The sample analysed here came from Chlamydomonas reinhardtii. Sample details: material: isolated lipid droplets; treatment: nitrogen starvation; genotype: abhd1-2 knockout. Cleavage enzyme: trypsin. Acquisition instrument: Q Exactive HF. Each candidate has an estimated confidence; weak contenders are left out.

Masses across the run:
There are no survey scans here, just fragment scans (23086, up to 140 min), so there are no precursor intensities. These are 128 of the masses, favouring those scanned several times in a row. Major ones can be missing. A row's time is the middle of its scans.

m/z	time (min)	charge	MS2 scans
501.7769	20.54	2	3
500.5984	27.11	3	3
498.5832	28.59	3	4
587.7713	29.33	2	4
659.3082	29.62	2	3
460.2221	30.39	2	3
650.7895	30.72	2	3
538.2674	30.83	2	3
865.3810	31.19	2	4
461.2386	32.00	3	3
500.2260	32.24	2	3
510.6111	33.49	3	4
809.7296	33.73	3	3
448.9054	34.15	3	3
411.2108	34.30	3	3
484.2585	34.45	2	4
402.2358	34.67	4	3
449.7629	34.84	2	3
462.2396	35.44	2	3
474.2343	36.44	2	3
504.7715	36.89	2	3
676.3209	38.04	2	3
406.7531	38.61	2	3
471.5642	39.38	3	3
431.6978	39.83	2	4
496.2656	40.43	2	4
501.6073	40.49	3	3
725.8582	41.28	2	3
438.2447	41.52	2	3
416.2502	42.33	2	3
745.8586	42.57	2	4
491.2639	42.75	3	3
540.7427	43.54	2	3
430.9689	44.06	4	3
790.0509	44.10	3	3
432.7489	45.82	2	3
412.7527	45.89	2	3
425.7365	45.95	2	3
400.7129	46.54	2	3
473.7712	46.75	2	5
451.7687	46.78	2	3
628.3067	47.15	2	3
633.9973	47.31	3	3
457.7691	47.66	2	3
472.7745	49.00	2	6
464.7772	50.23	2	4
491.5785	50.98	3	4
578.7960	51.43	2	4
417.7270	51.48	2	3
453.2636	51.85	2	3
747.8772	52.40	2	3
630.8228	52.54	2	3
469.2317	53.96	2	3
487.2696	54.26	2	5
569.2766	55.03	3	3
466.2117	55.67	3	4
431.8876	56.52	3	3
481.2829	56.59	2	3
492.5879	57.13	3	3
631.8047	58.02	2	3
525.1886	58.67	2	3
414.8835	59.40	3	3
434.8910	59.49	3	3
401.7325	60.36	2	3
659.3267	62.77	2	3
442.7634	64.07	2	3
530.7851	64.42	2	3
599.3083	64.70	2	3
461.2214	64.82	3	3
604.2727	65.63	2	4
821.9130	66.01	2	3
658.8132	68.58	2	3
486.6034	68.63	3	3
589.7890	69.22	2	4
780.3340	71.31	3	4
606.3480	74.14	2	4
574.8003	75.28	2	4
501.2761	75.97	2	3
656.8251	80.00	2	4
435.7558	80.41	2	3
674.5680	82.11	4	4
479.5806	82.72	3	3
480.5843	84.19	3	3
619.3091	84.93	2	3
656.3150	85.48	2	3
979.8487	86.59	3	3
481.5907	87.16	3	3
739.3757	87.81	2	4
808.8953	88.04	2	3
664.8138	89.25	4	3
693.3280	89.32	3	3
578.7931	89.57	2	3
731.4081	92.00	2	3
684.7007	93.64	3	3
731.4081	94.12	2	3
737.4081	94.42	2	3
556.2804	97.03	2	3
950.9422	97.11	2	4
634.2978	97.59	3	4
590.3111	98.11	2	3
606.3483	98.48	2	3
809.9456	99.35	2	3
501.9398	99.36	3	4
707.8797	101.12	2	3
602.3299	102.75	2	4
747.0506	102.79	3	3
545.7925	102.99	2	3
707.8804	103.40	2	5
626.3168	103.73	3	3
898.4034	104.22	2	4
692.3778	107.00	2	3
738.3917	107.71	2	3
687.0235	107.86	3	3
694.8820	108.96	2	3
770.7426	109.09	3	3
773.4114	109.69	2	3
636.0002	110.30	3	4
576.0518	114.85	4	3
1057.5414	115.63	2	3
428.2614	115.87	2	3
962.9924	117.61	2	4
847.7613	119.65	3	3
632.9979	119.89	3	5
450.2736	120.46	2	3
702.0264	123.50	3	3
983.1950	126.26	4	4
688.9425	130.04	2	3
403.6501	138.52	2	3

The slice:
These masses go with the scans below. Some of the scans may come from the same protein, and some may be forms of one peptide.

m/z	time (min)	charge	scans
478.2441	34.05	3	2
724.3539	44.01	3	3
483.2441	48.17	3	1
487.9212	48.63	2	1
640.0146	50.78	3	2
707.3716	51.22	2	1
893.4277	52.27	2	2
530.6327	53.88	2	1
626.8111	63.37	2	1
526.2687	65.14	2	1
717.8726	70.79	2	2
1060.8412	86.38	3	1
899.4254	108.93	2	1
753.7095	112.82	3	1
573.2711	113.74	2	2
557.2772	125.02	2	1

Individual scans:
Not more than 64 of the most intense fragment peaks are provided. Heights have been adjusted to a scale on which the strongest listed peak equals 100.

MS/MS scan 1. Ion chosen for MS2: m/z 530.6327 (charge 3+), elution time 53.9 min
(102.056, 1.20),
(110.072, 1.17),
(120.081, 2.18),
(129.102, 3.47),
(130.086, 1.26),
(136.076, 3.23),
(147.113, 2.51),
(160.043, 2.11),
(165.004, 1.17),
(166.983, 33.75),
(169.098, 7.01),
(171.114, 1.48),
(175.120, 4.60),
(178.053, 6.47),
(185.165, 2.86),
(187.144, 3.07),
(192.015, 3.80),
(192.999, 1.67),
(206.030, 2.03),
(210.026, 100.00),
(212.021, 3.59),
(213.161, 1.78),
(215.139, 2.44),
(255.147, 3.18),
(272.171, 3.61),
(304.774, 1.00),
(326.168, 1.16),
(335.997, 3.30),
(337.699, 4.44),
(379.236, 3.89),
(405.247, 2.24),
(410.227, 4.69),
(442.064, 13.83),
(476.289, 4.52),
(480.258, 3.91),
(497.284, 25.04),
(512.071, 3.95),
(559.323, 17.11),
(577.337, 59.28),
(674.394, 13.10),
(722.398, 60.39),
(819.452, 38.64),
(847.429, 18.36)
Proposed peptides: {"TPPPLAPPPPQPQPR": "confident, 99%"}
Matched peaks:
175.120 y1 +R
272.171 y2 +P
497.284 y4 +PQ
722.398 y6 +PQ
819.452 y7 +P
410.227 y7^2
577.337 b6
674.394 b7 +P
255.147 y2-17
480.258 y4-17
559.323 b6-18
171.114 a2
169.098 internal AP
379.236 internal PPLA
476.289 internal PPPLA

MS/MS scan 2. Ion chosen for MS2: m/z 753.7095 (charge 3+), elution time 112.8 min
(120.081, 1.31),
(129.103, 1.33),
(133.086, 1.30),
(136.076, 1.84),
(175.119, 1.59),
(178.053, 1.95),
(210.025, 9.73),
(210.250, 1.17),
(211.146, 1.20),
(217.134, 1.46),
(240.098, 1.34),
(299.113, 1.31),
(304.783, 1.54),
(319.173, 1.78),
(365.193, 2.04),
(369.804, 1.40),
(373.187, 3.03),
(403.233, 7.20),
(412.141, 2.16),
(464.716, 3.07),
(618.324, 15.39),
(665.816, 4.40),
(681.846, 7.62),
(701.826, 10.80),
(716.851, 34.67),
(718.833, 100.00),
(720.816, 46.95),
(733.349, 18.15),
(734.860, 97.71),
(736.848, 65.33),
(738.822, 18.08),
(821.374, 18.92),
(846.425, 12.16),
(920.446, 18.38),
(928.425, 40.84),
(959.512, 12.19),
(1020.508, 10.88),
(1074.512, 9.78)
Proposed peptides: {"VGRTPEC[Carbamidomethyl]QPFQLLDAEVSGR": "probable, 90%"}
Matched peaks:
175.119 y1 +R
319.173 y3 +SG
618.324 y6 +AEV
733.349 y7 +D
846.425 y8 +L
959.512 y9 +L
928.425 b8
464.716 b8^2
129.103 a2
120.081 immonium F

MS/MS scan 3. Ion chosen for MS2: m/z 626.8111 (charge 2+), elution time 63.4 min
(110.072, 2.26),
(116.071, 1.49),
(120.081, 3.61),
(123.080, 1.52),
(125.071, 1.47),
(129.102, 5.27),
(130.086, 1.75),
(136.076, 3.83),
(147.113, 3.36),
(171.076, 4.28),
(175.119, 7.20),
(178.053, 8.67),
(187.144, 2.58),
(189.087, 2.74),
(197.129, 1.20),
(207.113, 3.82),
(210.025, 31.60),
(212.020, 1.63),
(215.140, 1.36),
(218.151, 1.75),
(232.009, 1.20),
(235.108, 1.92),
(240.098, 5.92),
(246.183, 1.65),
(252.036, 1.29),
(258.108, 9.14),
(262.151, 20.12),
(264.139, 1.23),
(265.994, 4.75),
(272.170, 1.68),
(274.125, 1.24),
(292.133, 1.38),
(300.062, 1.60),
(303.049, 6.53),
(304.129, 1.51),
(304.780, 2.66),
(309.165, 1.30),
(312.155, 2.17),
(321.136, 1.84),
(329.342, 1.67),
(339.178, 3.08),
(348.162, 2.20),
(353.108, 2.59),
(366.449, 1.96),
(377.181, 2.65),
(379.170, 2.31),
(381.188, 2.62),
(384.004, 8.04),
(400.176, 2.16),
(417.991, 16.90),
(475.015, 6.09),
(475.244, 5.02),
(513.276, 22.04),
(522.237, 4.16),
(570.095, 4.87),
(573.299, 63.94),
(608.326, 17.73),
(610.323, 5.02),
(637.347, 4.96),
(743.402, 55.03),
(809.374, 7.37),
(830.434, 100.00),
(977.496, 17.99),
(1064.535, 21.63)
Proposed peptides: {"STSFSGLPVDSR": "confident, 99%"}
Matched peaks:
175.119 y1 +R
262.151 y2 +S
377.181 y3 +D
573.299 y5 +PV
743.402 y7 +GL
830.434 y8 +S
977.496 y9 +F
1064.535 y10 +S
189.087 b2 +ST
171.076 b2-18
258.108 b3-18
197.129 internal PV
207.113 internal SF-28
235.108 internal SF
312.155 internal PVD
120.081 immonium F

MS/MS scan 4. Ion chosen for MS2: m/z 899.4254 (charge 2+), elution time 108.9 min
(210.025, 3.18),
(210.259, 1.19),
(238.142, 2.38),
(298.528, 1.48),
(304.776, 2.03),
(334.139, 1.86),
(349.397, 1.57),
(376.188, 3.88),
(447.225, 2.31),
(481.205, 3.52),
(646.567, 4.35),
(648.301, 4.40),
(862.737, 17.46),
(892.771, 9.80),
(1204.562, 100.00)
Proposed peptides: no peptide assigned

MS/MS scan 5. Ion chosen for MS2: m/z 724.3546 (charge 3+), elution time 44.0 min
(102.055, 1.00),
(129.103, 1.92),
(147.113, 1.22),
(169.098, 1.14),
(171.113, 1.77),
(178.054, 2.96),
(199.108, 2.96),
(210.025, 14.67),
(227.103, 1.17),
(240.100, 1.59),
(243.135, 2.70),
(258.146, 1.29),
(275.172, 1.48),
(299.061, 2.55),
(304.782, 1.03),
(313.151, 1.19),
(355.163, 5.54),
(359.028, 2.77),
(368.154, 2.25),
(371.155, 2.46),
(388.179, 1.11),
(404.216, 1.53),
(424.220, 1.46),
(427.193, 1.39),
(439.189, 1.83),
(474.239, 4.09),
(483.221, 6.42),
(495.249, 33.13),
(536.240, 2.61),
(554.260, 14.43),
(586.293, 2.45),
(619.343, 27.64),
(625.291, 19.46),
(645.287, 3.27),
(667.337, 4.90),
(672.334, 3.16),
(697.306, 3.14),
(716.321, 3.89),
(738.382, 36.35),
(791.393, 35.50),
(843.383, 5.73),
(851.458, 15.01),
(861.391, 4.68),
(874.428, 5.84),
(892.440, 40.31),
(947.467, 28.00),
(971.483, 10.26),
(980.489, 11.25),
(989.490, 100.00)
Proposed peptides: {"APEQQALLESDPTGDSKEQK": "confident, 98%"}
Matched peaks:
147.113 y1 +K
275.172 y2 +Q
404.216 y3 +E
619.343 y5 +SK
791.393 y7 +GD
892.440 y8 +T
989.490 y9 +P
495.249 y9^2
169.098 b2 +AP
554.260 b5 +EQQ
625.291 b6 +A
738.382 b7 +L
851.458 b8 +L
129.103 y1-18
258.146 y2-17
874.428 y8-18
971.483 y9-18
536.240 b5-18
171.113 internal PT-28
199.108 internal PT
227.103 internal PE
243.135 internal LE
355.163 internal PEQ
371.155 internal DPTG
483.221 internal PEQQ
102.055 immonium E

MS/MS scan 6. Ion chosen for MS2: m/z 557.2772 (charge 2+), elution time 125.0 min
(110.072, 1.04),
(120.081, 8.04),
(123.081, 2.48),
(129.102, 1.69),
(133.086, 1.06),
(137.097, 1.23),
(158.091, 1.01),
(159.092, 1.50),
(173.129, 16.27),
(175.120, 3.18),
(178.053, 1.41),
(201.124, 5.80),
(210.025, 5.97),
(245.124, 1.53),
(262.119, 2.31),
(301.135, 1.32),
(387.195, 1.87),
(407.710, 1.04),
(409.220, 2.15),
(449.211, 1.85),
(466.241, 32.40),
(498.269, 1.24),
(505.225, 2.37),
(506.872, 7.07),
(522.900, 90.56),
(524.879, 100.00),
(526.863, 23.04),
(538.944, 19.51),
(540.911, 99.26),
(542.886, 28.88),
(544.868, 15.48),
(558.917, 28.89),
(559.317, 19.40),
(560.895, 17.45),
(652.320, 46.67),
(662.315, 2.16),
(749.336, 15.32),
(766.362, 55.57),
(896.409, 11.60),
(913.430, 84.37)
Proposed peptides: {"SLFNWGFSR": "confident, 99%"}
Matched peaks:
175.120 y1 +R
409.220 y3 +FS
466.241 y4 +G
652.320 y5 +W
766.362 y6 +N
913.430 y7 +F
201.124 b2 +SL
158.091 y1-17
245.124 y2-17
449.211 y4-17
749.336 y6-17
896.409 y7-17
173.129 a2
120.081 immonium F
159.092 immonium W

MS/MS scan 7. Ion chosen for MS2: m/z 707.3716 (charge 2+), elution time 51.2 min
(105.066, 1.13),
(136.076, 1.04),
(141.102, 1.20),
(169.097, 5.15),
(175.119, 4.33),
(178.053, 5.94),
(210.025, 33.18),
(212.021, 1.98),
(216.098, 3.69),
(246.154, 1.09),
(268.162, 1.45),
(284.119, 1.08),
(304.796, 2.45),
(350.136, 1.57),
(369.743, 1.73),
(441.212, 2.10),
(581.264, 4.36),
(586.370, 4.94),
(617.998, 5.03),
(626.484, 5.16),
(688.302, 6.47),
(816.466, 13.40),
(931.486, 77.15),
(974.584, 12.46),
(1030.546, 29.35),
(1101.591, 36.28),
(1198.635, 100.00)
Proposed peptides: {"SQPAVDETGVAIAR": "confident, 99%"}
Matched peaks:
175.119 y1 +R
246.154 y2 +A
586.370 y6
816.466 y8 +ET
931.486 y9 +D
1030.546 y10 +V
1101.591 y11 +A
1198.635 y12 +P
216.098 b2 +SQ
581.264 b6-17
141.102 internal PA-28
169.097 internal PA

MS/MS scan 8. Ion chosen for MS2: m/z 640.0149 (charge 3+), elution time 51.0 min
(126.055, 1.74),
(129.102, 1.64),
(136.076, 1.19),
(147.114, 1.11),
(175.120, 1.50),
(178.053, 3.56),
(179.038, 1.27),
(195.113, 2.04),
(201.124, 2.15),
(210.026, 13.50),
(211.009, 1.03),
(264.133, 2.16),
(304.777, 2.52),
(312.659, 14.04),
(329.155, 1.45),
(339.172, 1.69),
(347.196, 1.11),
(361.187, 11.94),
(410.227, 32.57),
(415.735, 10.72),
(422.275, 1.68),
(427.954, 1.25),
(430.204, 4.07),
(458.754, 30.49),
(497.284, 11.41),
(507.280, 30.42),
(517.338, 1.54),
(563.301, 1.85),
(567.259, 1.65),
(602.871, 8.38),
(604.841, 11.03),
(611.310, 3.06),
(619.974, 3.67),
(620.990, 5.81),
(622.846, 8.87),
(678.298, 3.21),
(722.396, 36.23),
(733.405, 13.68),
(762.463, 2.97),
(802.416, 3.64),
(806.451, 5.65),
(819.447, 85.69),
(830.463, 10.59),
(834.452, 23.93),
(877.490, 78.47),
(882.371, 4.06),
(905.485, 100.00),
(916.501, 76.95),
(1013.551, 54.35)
Compared with scan 1, this peptide measures about 328.15 Da heavier. Recurring here: that scan's y1, y4, y6, y7 and y7^2. Shifted by that mass: scan 1's b6 to 905.485 (b9 here).
Proposed peptides: {"DGRTPPPLAPPPPQPQPR": "confident, 99%"}
Matched peaks:
175.120 y1 +R
497.284 y4 +PQP
722.396 y6 +PQ
819.447 y7 +P
410.227 y7^2
916.501 y8 +P
458.754 y8^2
1013.551 y9 +P
507.280 y9^2
329.155 b3 +DGR
430.204 b4 +T
264.133 b5^2 +P
312.659 b6^2 +P
361.187 b7^2 +P
834.452 b8 +L
905.485 b9 +A
802.416 y7-17
806.451 a8
877.490 a9
195.113 internal PP

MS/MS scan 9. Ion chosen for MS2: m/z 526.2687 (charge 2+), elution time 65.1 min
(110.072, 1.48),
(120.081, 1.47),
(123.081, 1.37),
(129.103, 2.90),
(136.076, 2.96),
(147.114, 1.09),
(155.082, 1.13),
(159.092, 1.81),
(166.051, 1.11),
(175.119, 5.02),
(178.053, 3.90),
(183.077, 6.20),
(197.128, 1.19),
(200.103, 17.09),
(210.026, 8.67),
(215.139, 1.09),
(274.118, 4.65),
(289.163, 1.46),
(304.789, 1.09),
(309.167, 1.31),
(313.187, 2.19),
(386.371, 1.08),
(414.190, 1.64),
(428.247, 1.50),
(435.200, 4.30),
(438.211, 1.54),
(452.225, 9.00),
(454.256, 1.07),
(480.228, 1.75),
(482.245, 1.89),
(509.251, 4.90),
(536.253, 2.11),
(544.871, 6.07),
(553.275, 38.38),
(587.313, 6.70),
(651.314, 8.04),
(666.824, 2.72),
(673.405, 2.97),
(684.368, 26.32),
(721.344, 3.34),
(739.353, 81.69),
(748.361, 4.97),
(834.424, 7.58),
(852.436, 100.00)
Proposed peptides: {"AQLWTYGGR": "confident, 99%"}
Matched peaks:
175.119 y1 +R
289.163 y3 +GG
452.225 y4 +Y
553.275 y5 +T
739.353 y6 +W
852.436 y7 +L
200.103 b2 +AQ
313.187 b3 +L
435.200 y4-17
536.253 y5-17
721.344 y6-18
834.424 y7-18
183.077 b2-17
482.245 b4-17
136.076 immonium Y
159.092 immonium W

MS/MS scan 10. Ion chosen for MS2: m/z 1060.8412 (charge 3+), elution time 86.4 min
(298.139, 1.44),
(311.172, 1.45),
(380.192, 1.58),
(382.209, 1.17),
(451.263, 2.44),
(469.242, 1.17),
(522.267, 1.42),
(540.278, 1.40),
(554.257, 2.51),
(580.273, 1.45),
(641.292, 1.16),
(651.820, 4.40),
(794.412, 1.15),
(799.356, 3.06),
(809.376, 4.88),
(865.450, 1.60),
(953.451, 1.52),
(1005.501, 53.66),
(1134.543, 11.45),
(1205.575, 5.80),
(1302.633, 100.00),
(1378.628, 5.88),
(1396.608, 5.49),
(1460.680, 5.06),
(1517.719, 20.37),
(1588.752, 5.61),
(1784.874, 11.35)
Proposed peptides: {"SAPAAAAGDSPGPSTSAPVAGGTPAEPVNEDYLR": "probable, 90%"}
Matched peaks:
451.263 y3 +YLR
809.376 y6 +NED
1005.501 y8 +PV
1134.543 y9 +E
1205.575 y10 +A
1302.633 y11 +P
651.820 y11^2
1460.680 y13 +GT
1517.719 y14 +G
1588.752 y15 +A
1784.874 y17 +PV
469.242 b6
540.278 b7 +A
799.356 b10 +GDS
1396.608 b17
380.192 b5-18
522.267 b7-18
1378.628 b17-18
298.139 internal PAE
311.172 internal PVN
382.209 internal PAAAA

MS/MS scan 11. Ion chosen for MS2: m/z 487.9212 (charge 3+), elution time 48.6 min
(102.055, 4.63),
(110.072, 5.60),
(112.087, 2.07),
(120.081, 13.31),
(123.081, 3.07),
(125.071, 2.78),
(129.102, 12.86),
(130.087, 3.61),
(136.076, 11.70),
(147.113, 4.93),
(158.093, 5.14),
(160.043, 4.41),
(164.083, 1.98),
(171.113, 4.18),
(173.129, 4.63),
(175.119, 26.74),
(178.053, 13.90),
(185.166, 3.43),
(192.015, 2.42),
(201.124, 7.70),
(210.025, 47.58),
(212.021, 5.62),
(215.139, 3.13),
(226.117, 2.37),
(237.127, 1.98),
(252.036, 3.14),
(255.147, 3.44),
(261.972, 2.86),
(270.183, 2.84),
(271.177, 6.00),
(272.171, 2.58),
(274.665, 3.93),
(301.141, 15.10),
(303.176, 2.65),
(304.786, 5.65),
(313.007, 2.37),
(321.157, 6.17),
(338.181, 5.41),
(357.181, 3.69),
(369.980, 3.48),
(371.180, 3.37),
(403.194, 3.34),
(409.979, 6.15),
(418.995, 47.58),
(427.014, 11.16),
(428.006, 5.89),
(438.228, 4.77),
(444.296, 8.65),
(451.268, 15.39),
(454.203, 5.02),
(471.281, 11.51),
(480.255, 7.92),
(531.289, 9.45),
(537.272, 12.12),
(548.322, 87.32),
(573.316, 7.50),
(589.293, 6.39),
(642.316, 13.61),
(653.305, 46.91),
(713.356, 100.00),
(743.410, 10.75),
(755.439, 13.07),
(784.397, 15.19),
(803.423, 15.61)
Proposed peptides: {"AAGRLEDAEPLYR selected as M+1": "confident, 99%"}
Matched peaks:
175.119 y1 +R
338.181 y2 +Y
451.268 y3 +L
548.322 y4 +P
274.665 y4^2
713.356 b7
357.181 b7^2
784.397 b8 +A
158.093 y1-17
321.157 y2-17
531.289 y4-17
125.071 b2-18
102.055 immonium E
112.087 immonium R-17
136.076 immonium Y

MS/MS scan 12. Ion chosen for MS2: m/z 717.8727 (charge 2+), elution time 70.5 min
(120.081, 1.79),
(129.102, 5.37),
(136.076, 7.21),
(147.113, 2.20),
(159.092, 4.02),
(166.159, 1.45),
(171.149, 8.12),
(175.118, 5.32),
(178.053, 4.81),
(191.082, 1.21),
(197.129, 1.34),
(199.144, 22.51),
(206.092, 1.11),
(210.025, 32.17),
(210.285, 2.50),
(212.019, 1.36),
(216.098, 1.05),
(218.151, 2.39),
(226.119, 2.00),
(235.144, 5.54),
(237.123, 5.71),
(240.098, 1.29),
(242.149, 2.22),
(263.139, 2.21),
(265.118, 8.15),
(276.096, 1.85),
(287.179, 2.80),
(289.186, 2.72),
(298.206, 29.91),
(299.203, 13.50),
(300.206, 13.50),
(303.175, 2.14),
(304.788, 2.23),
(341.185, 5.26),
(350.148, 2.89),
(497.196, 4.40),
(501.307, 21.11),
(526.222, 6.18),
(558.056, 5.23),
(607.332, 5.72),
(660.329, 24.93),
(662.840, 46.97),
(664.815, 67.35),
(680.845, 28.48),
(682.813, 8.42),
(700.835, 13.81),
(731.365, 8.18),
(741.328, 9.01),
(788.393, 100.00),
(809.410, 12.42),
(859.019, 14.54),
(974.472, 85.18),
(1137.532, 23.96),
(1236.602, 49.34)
Proposed peptides: {"VVVYWGAGNEAAAK": "confident, 99%"}
Matched peaks:
147.113 y1 +K
218.151 y2 +A
289.186 y3 +A
660.329 y7
731.365 y8 +A
788.393 y9 +G
974.472 y10 +W
1137.532 y11 +Y
1236.602 y12 +V
199.144 b2 +VV
129.102 y1-18
171.149 a2
235.144 internal VY-28
263.139 internal VY
350.148 internal YW
136.076 immonium Y
159.092 immonium W

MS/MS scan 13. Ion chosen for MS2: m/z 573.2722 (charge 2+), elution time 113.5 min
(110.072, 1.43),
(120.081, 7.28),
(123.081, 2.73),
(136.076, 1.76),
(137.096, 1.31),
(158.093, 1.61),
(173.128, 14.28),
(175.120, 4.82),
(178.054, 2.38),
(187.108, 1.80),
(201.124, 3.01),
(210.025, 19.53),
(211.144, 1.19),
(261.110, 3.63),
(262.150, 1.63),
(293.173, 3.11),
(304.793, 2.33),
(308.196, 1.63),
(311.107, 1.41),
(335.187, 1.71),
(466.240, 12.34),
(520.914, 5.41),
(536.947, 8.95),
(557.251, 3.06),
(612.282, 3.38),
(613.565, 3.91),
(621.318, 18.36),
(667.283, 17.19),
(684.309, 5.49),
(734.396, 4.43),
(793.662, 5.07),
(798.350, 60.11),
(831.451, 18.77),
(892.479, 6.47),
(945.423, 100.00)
Relative to scan 6, this peptide measures about 31.99 Da heavier. Recurring here: scan 6's b2, y1 and y4. Moved by the same mass: that scan's y5 to 684.309, y6 to 798.350, y7 to 945.423.
Proposed peptides: {"SLFNW[Dioxidation]GFSR": "probable, 90%"}
Matched peaks:
175.120 y1 +R
262.150 y2 +S
466.240 y4 +GF
684.309 y5 +W[Dioxidation]
798.350 y6 +N
945.423 y7 +F
201.124 b2 +SL
158.093 y1-17
667.283 y5-17
173.128 a2
120.081 immonium F

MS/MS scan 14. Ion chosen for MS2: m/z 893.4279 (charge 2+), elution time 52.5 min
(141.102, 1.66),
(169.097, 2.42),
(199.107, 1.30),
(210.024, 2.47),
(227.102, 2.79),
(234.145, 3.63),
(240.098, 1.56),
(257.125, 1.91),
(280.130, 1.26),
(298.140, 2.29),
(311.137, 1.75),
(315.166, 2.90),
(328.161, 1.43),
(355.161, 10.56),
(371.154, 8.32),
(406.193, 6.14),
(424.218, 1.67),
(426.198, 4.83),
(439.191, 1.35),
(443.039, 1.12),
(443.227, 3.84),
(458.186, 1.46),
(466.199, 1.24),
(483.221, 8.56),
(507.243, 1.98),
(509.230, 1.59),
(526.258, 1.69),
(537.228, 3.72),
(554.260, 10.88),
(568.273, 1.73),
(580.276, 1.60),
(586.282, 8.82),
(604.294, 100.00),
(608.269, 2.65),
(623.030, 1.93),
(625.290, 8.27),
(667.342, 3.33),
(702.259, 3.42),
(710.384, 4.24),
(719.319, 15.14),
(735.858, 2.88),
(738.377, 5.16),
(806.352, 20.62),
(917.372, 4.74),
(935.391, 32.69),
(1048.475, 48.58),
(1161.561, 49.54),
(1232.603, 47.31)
Compared with scan 5, the neutral mass is about 385.20 Da lighter. Shared peaks include scan 5's b2, b5, b6 and b7. Shifted by that mass: that scan's y5 to 234.145 (y2 here), y7 to 406.193 (y4 here), y8 to 507.243 (y5 here), y9 to 604.294 (y6 here).
Proposed peptides: {"APEQQALLESDPTGDSK": "confident, 99%"}
Matched peaks:
234.145 y2 +SK
406.193 y4 +GD
507.243 y5 +T
604.294 y6 +P
719.319 y7 +D
806.352 y8 +S
935.391 y9 +E
1048.475 y10 +L
1161.561 y11 +L
1232.603 y12 +A
169.097 b2 +AP
298.140 b3 +E
426.198 b4 +Q
554.260 b5 +Q
625.290 b6 +A
738.377 b7 +L
586.282 y6-18
735.858 y14-18^2
280.130 b3-18
537.228 b5-17
608.269 b6-17
141.102 a2
526.258 a5
710.384 a7
199.107 internal PT
227.102 internal PE
257.125 internal QQ
328.161 internal QQA
355.161 internal PEQ
371.154 internal DPTG
458.186 internal PTGDS
483.221 internal PEQQ
667.342 internal PEQQAL

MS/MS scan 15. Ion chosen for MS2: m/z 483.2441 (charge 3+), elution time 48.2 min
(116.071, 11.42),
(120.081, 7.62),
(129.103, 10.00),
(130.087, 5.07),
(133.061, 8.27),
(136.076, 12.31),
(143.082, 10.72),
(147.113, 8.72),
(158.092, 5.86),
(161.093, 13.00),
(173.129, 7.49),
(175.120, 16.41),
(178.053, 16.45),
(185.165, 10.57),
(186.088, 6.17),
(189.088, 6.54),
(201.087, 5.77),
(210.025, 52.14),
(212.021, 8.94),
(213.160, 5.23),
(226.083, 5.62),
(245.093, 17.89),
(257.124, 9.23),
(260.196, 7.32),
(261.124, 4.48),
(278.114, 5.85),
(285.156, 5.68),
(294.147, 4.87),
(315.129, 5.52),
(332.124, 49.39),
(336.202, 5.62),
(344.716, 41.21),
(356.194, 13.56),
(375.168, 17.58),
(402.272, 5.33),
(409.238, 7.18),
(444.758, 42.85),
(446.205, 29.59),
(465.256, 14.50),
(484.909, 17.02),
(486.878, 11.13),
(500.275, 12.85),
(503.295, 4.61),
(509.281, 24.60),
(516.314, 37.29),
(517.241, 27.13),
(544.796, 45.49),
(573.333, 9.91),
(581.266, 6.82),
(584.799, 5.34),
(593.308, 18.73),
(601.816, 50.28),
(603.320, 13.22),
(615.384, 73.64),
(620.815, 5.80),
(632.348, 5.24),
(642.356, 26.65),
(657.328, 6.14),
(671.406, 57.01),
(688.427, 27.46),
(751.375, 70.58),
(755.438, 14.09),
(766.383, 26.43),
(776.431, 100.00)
Proposed peptides: {"DQNAEAEPLFRR selected as M+2": "confident, 99%"}
Matched peaks:
175.120 y1 +R
688.427 y5
344.716 y5^2
409.238 y6^2 +E
444.758 y7^2 +A
509.281 y8^2 +E
544.796 y9^2 +A
601.816 y10^2 +N
158.092 y1-17
671.406 y5-17
336.202 y5-17^2
500.275 y8-18^2
593.308 y10-17^2
657.328 y11-17^2
226.083 b2-18
315.129 internal NAE
120.081 immonium F

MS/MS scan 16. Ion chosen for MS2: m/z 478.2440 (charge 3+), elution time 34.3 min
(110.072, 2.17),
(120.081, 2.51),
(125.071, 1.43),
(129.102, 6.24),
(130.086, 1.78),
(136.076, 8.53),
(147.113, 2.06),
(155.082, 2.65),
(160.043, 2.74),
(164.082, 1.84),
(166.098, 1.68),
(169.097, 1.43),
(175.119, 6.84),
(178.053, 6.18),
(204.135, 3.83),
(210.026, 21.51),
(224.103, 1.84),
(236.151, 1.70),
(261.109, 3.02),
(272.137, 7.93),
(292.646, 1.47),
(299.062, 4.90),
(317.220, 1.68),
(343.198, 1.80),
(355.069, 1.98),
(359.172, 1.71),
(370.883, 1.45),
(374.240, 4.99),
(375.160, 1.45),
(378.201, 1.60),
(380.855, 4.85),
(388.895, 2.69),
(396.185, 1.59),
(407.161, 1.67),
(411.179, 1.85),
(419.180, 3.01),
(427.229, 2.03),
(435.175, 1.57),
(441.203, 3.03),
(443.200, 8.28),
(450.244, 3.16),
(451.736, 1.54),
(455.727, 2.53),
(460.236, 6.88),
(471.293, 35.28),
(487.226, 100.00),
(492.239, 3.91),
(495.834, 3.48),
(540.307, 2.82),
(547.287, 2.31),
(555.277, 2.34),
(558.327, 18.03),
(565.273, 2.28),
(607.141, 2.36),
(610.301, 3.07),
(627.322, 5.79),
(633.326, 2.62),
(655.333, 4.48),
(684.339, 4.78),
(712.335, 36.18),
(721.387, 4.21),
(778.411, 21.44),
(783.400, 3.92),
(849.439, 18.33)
Proposed peptides: {"RN[Deamidated]GTGPAGYSPGIGK": "confident, 99%"}
Matched peaks:
147.113 y1 +K
204.135 y2 +G
317.220 y3 +I
374.240 y4 +G
471.293 y5 +P
236.151 y5^2
558.327 y6 +S
721.387 y7 +Y
778.411 y8 +G
849.439 y9 +A
272.137 b2 +RN[Deamidated]
487.226 b5 +GTG
292.646 b6^2 +P
712.335 b8 +AG
129.102 y1-18
130.086 y1-17
540.307 y6-18
684.339 a8
155.082 internal GP
169.097 internal PA
136.076 immonium Y

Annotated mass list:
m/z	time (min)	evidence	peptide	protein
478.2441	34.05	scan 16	RN[Deamidated]GTGPAGYSPGIGK	lhcb5
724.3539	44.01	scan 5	APEQQALLESDPTGDSKEQK	PPM-type phosphatase domain-containing protein (A0A2K3DTX8)
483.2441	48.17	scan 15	DQNAEAEPLFRR selected as M+2	Uncharacterized protein (A0A2K3D212)
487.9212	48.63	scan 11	AAGRLEDAEPLYR selected as M+1	Uncharacterized protein (A0A2K3D212)
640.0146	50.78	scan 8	DGRTPPPLAPPPPQPQPR	PPM-type phosphatase domain-containing protein (A0A2K3DTX8)
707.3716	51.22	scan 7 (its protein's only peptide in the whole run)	SQPAVDETGVAIAR	Protein kinase domain-containing protein (A0A2K3CND9) (rests on one peptide)
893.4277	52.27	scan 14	APEQQALLESDPTGDSK	PPM-type phosphatase domain-containing protein (A0A2K3DTX8)
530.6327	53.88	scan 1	TPPPLAPPPPQPQPR	PPM-type phosphatase domain-containing protein (A0A2K3DTX8)
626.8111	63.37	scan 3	STSFSGLPVDSR	Alpha-1,3-glucosyltransferase (A0A2K3DFW7)
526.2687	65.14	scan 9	AQLWTYGGR	Uncharacterized protein (A0A2K3DJI2)
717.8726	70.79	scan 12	VVVYWGAGNEAAAK	Long-chain-fatty-acid--CoA ligase (A0A2K3CZB8)
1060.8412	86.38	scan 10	SAPAAAAGDSPGPSTSAPVAGGTPAEPVNEDYLR	PPM-type phosphatase domain-containing protein (A0A2K3DTX8)
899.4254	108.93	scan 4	unknown	-
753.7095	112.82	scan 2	VGRTPEC[Carbamidomethyl]QPFQLLDAEVSGR	PPM-type phosphatase domain-containing protein (A0A2K3DTX8)
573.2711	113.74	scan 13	SLFNW[Dioxidation]GFSR	Long-chain-fatty-acid--CoA ligase (A0A2K3CZB8)
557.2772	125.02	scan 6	SLFNWGFSR	Long-chain-fatty-acid--CoA ligase (A0A2K3CZB8)

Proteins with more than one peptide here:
- Scans 1, 2, 5, 8, 10 and 14: 6 peptides of PPM-type phosphatase domain-containing protein (CHLRE_04g212300v5, A0A2K3DTX8). These scans cover residues 41-60, 112-145, 440-459 and 695-712 of its 1080 residues.
- Scans 6, 12 and 13: 2 peptides of Long-chain-fatty-acid--CoA ligase (CHLRE_13g566650v5, A0A2K3CZB8). These scans cover residues 179-192 and 347-355 of its 672 residues.
- Scans 11 and 15: 2 peptides of Uncharacterized protein (CHLRE_12g495250v5, A0A2K3D212). These scans cover residues 560-572 and 646-657 of its 730 residues.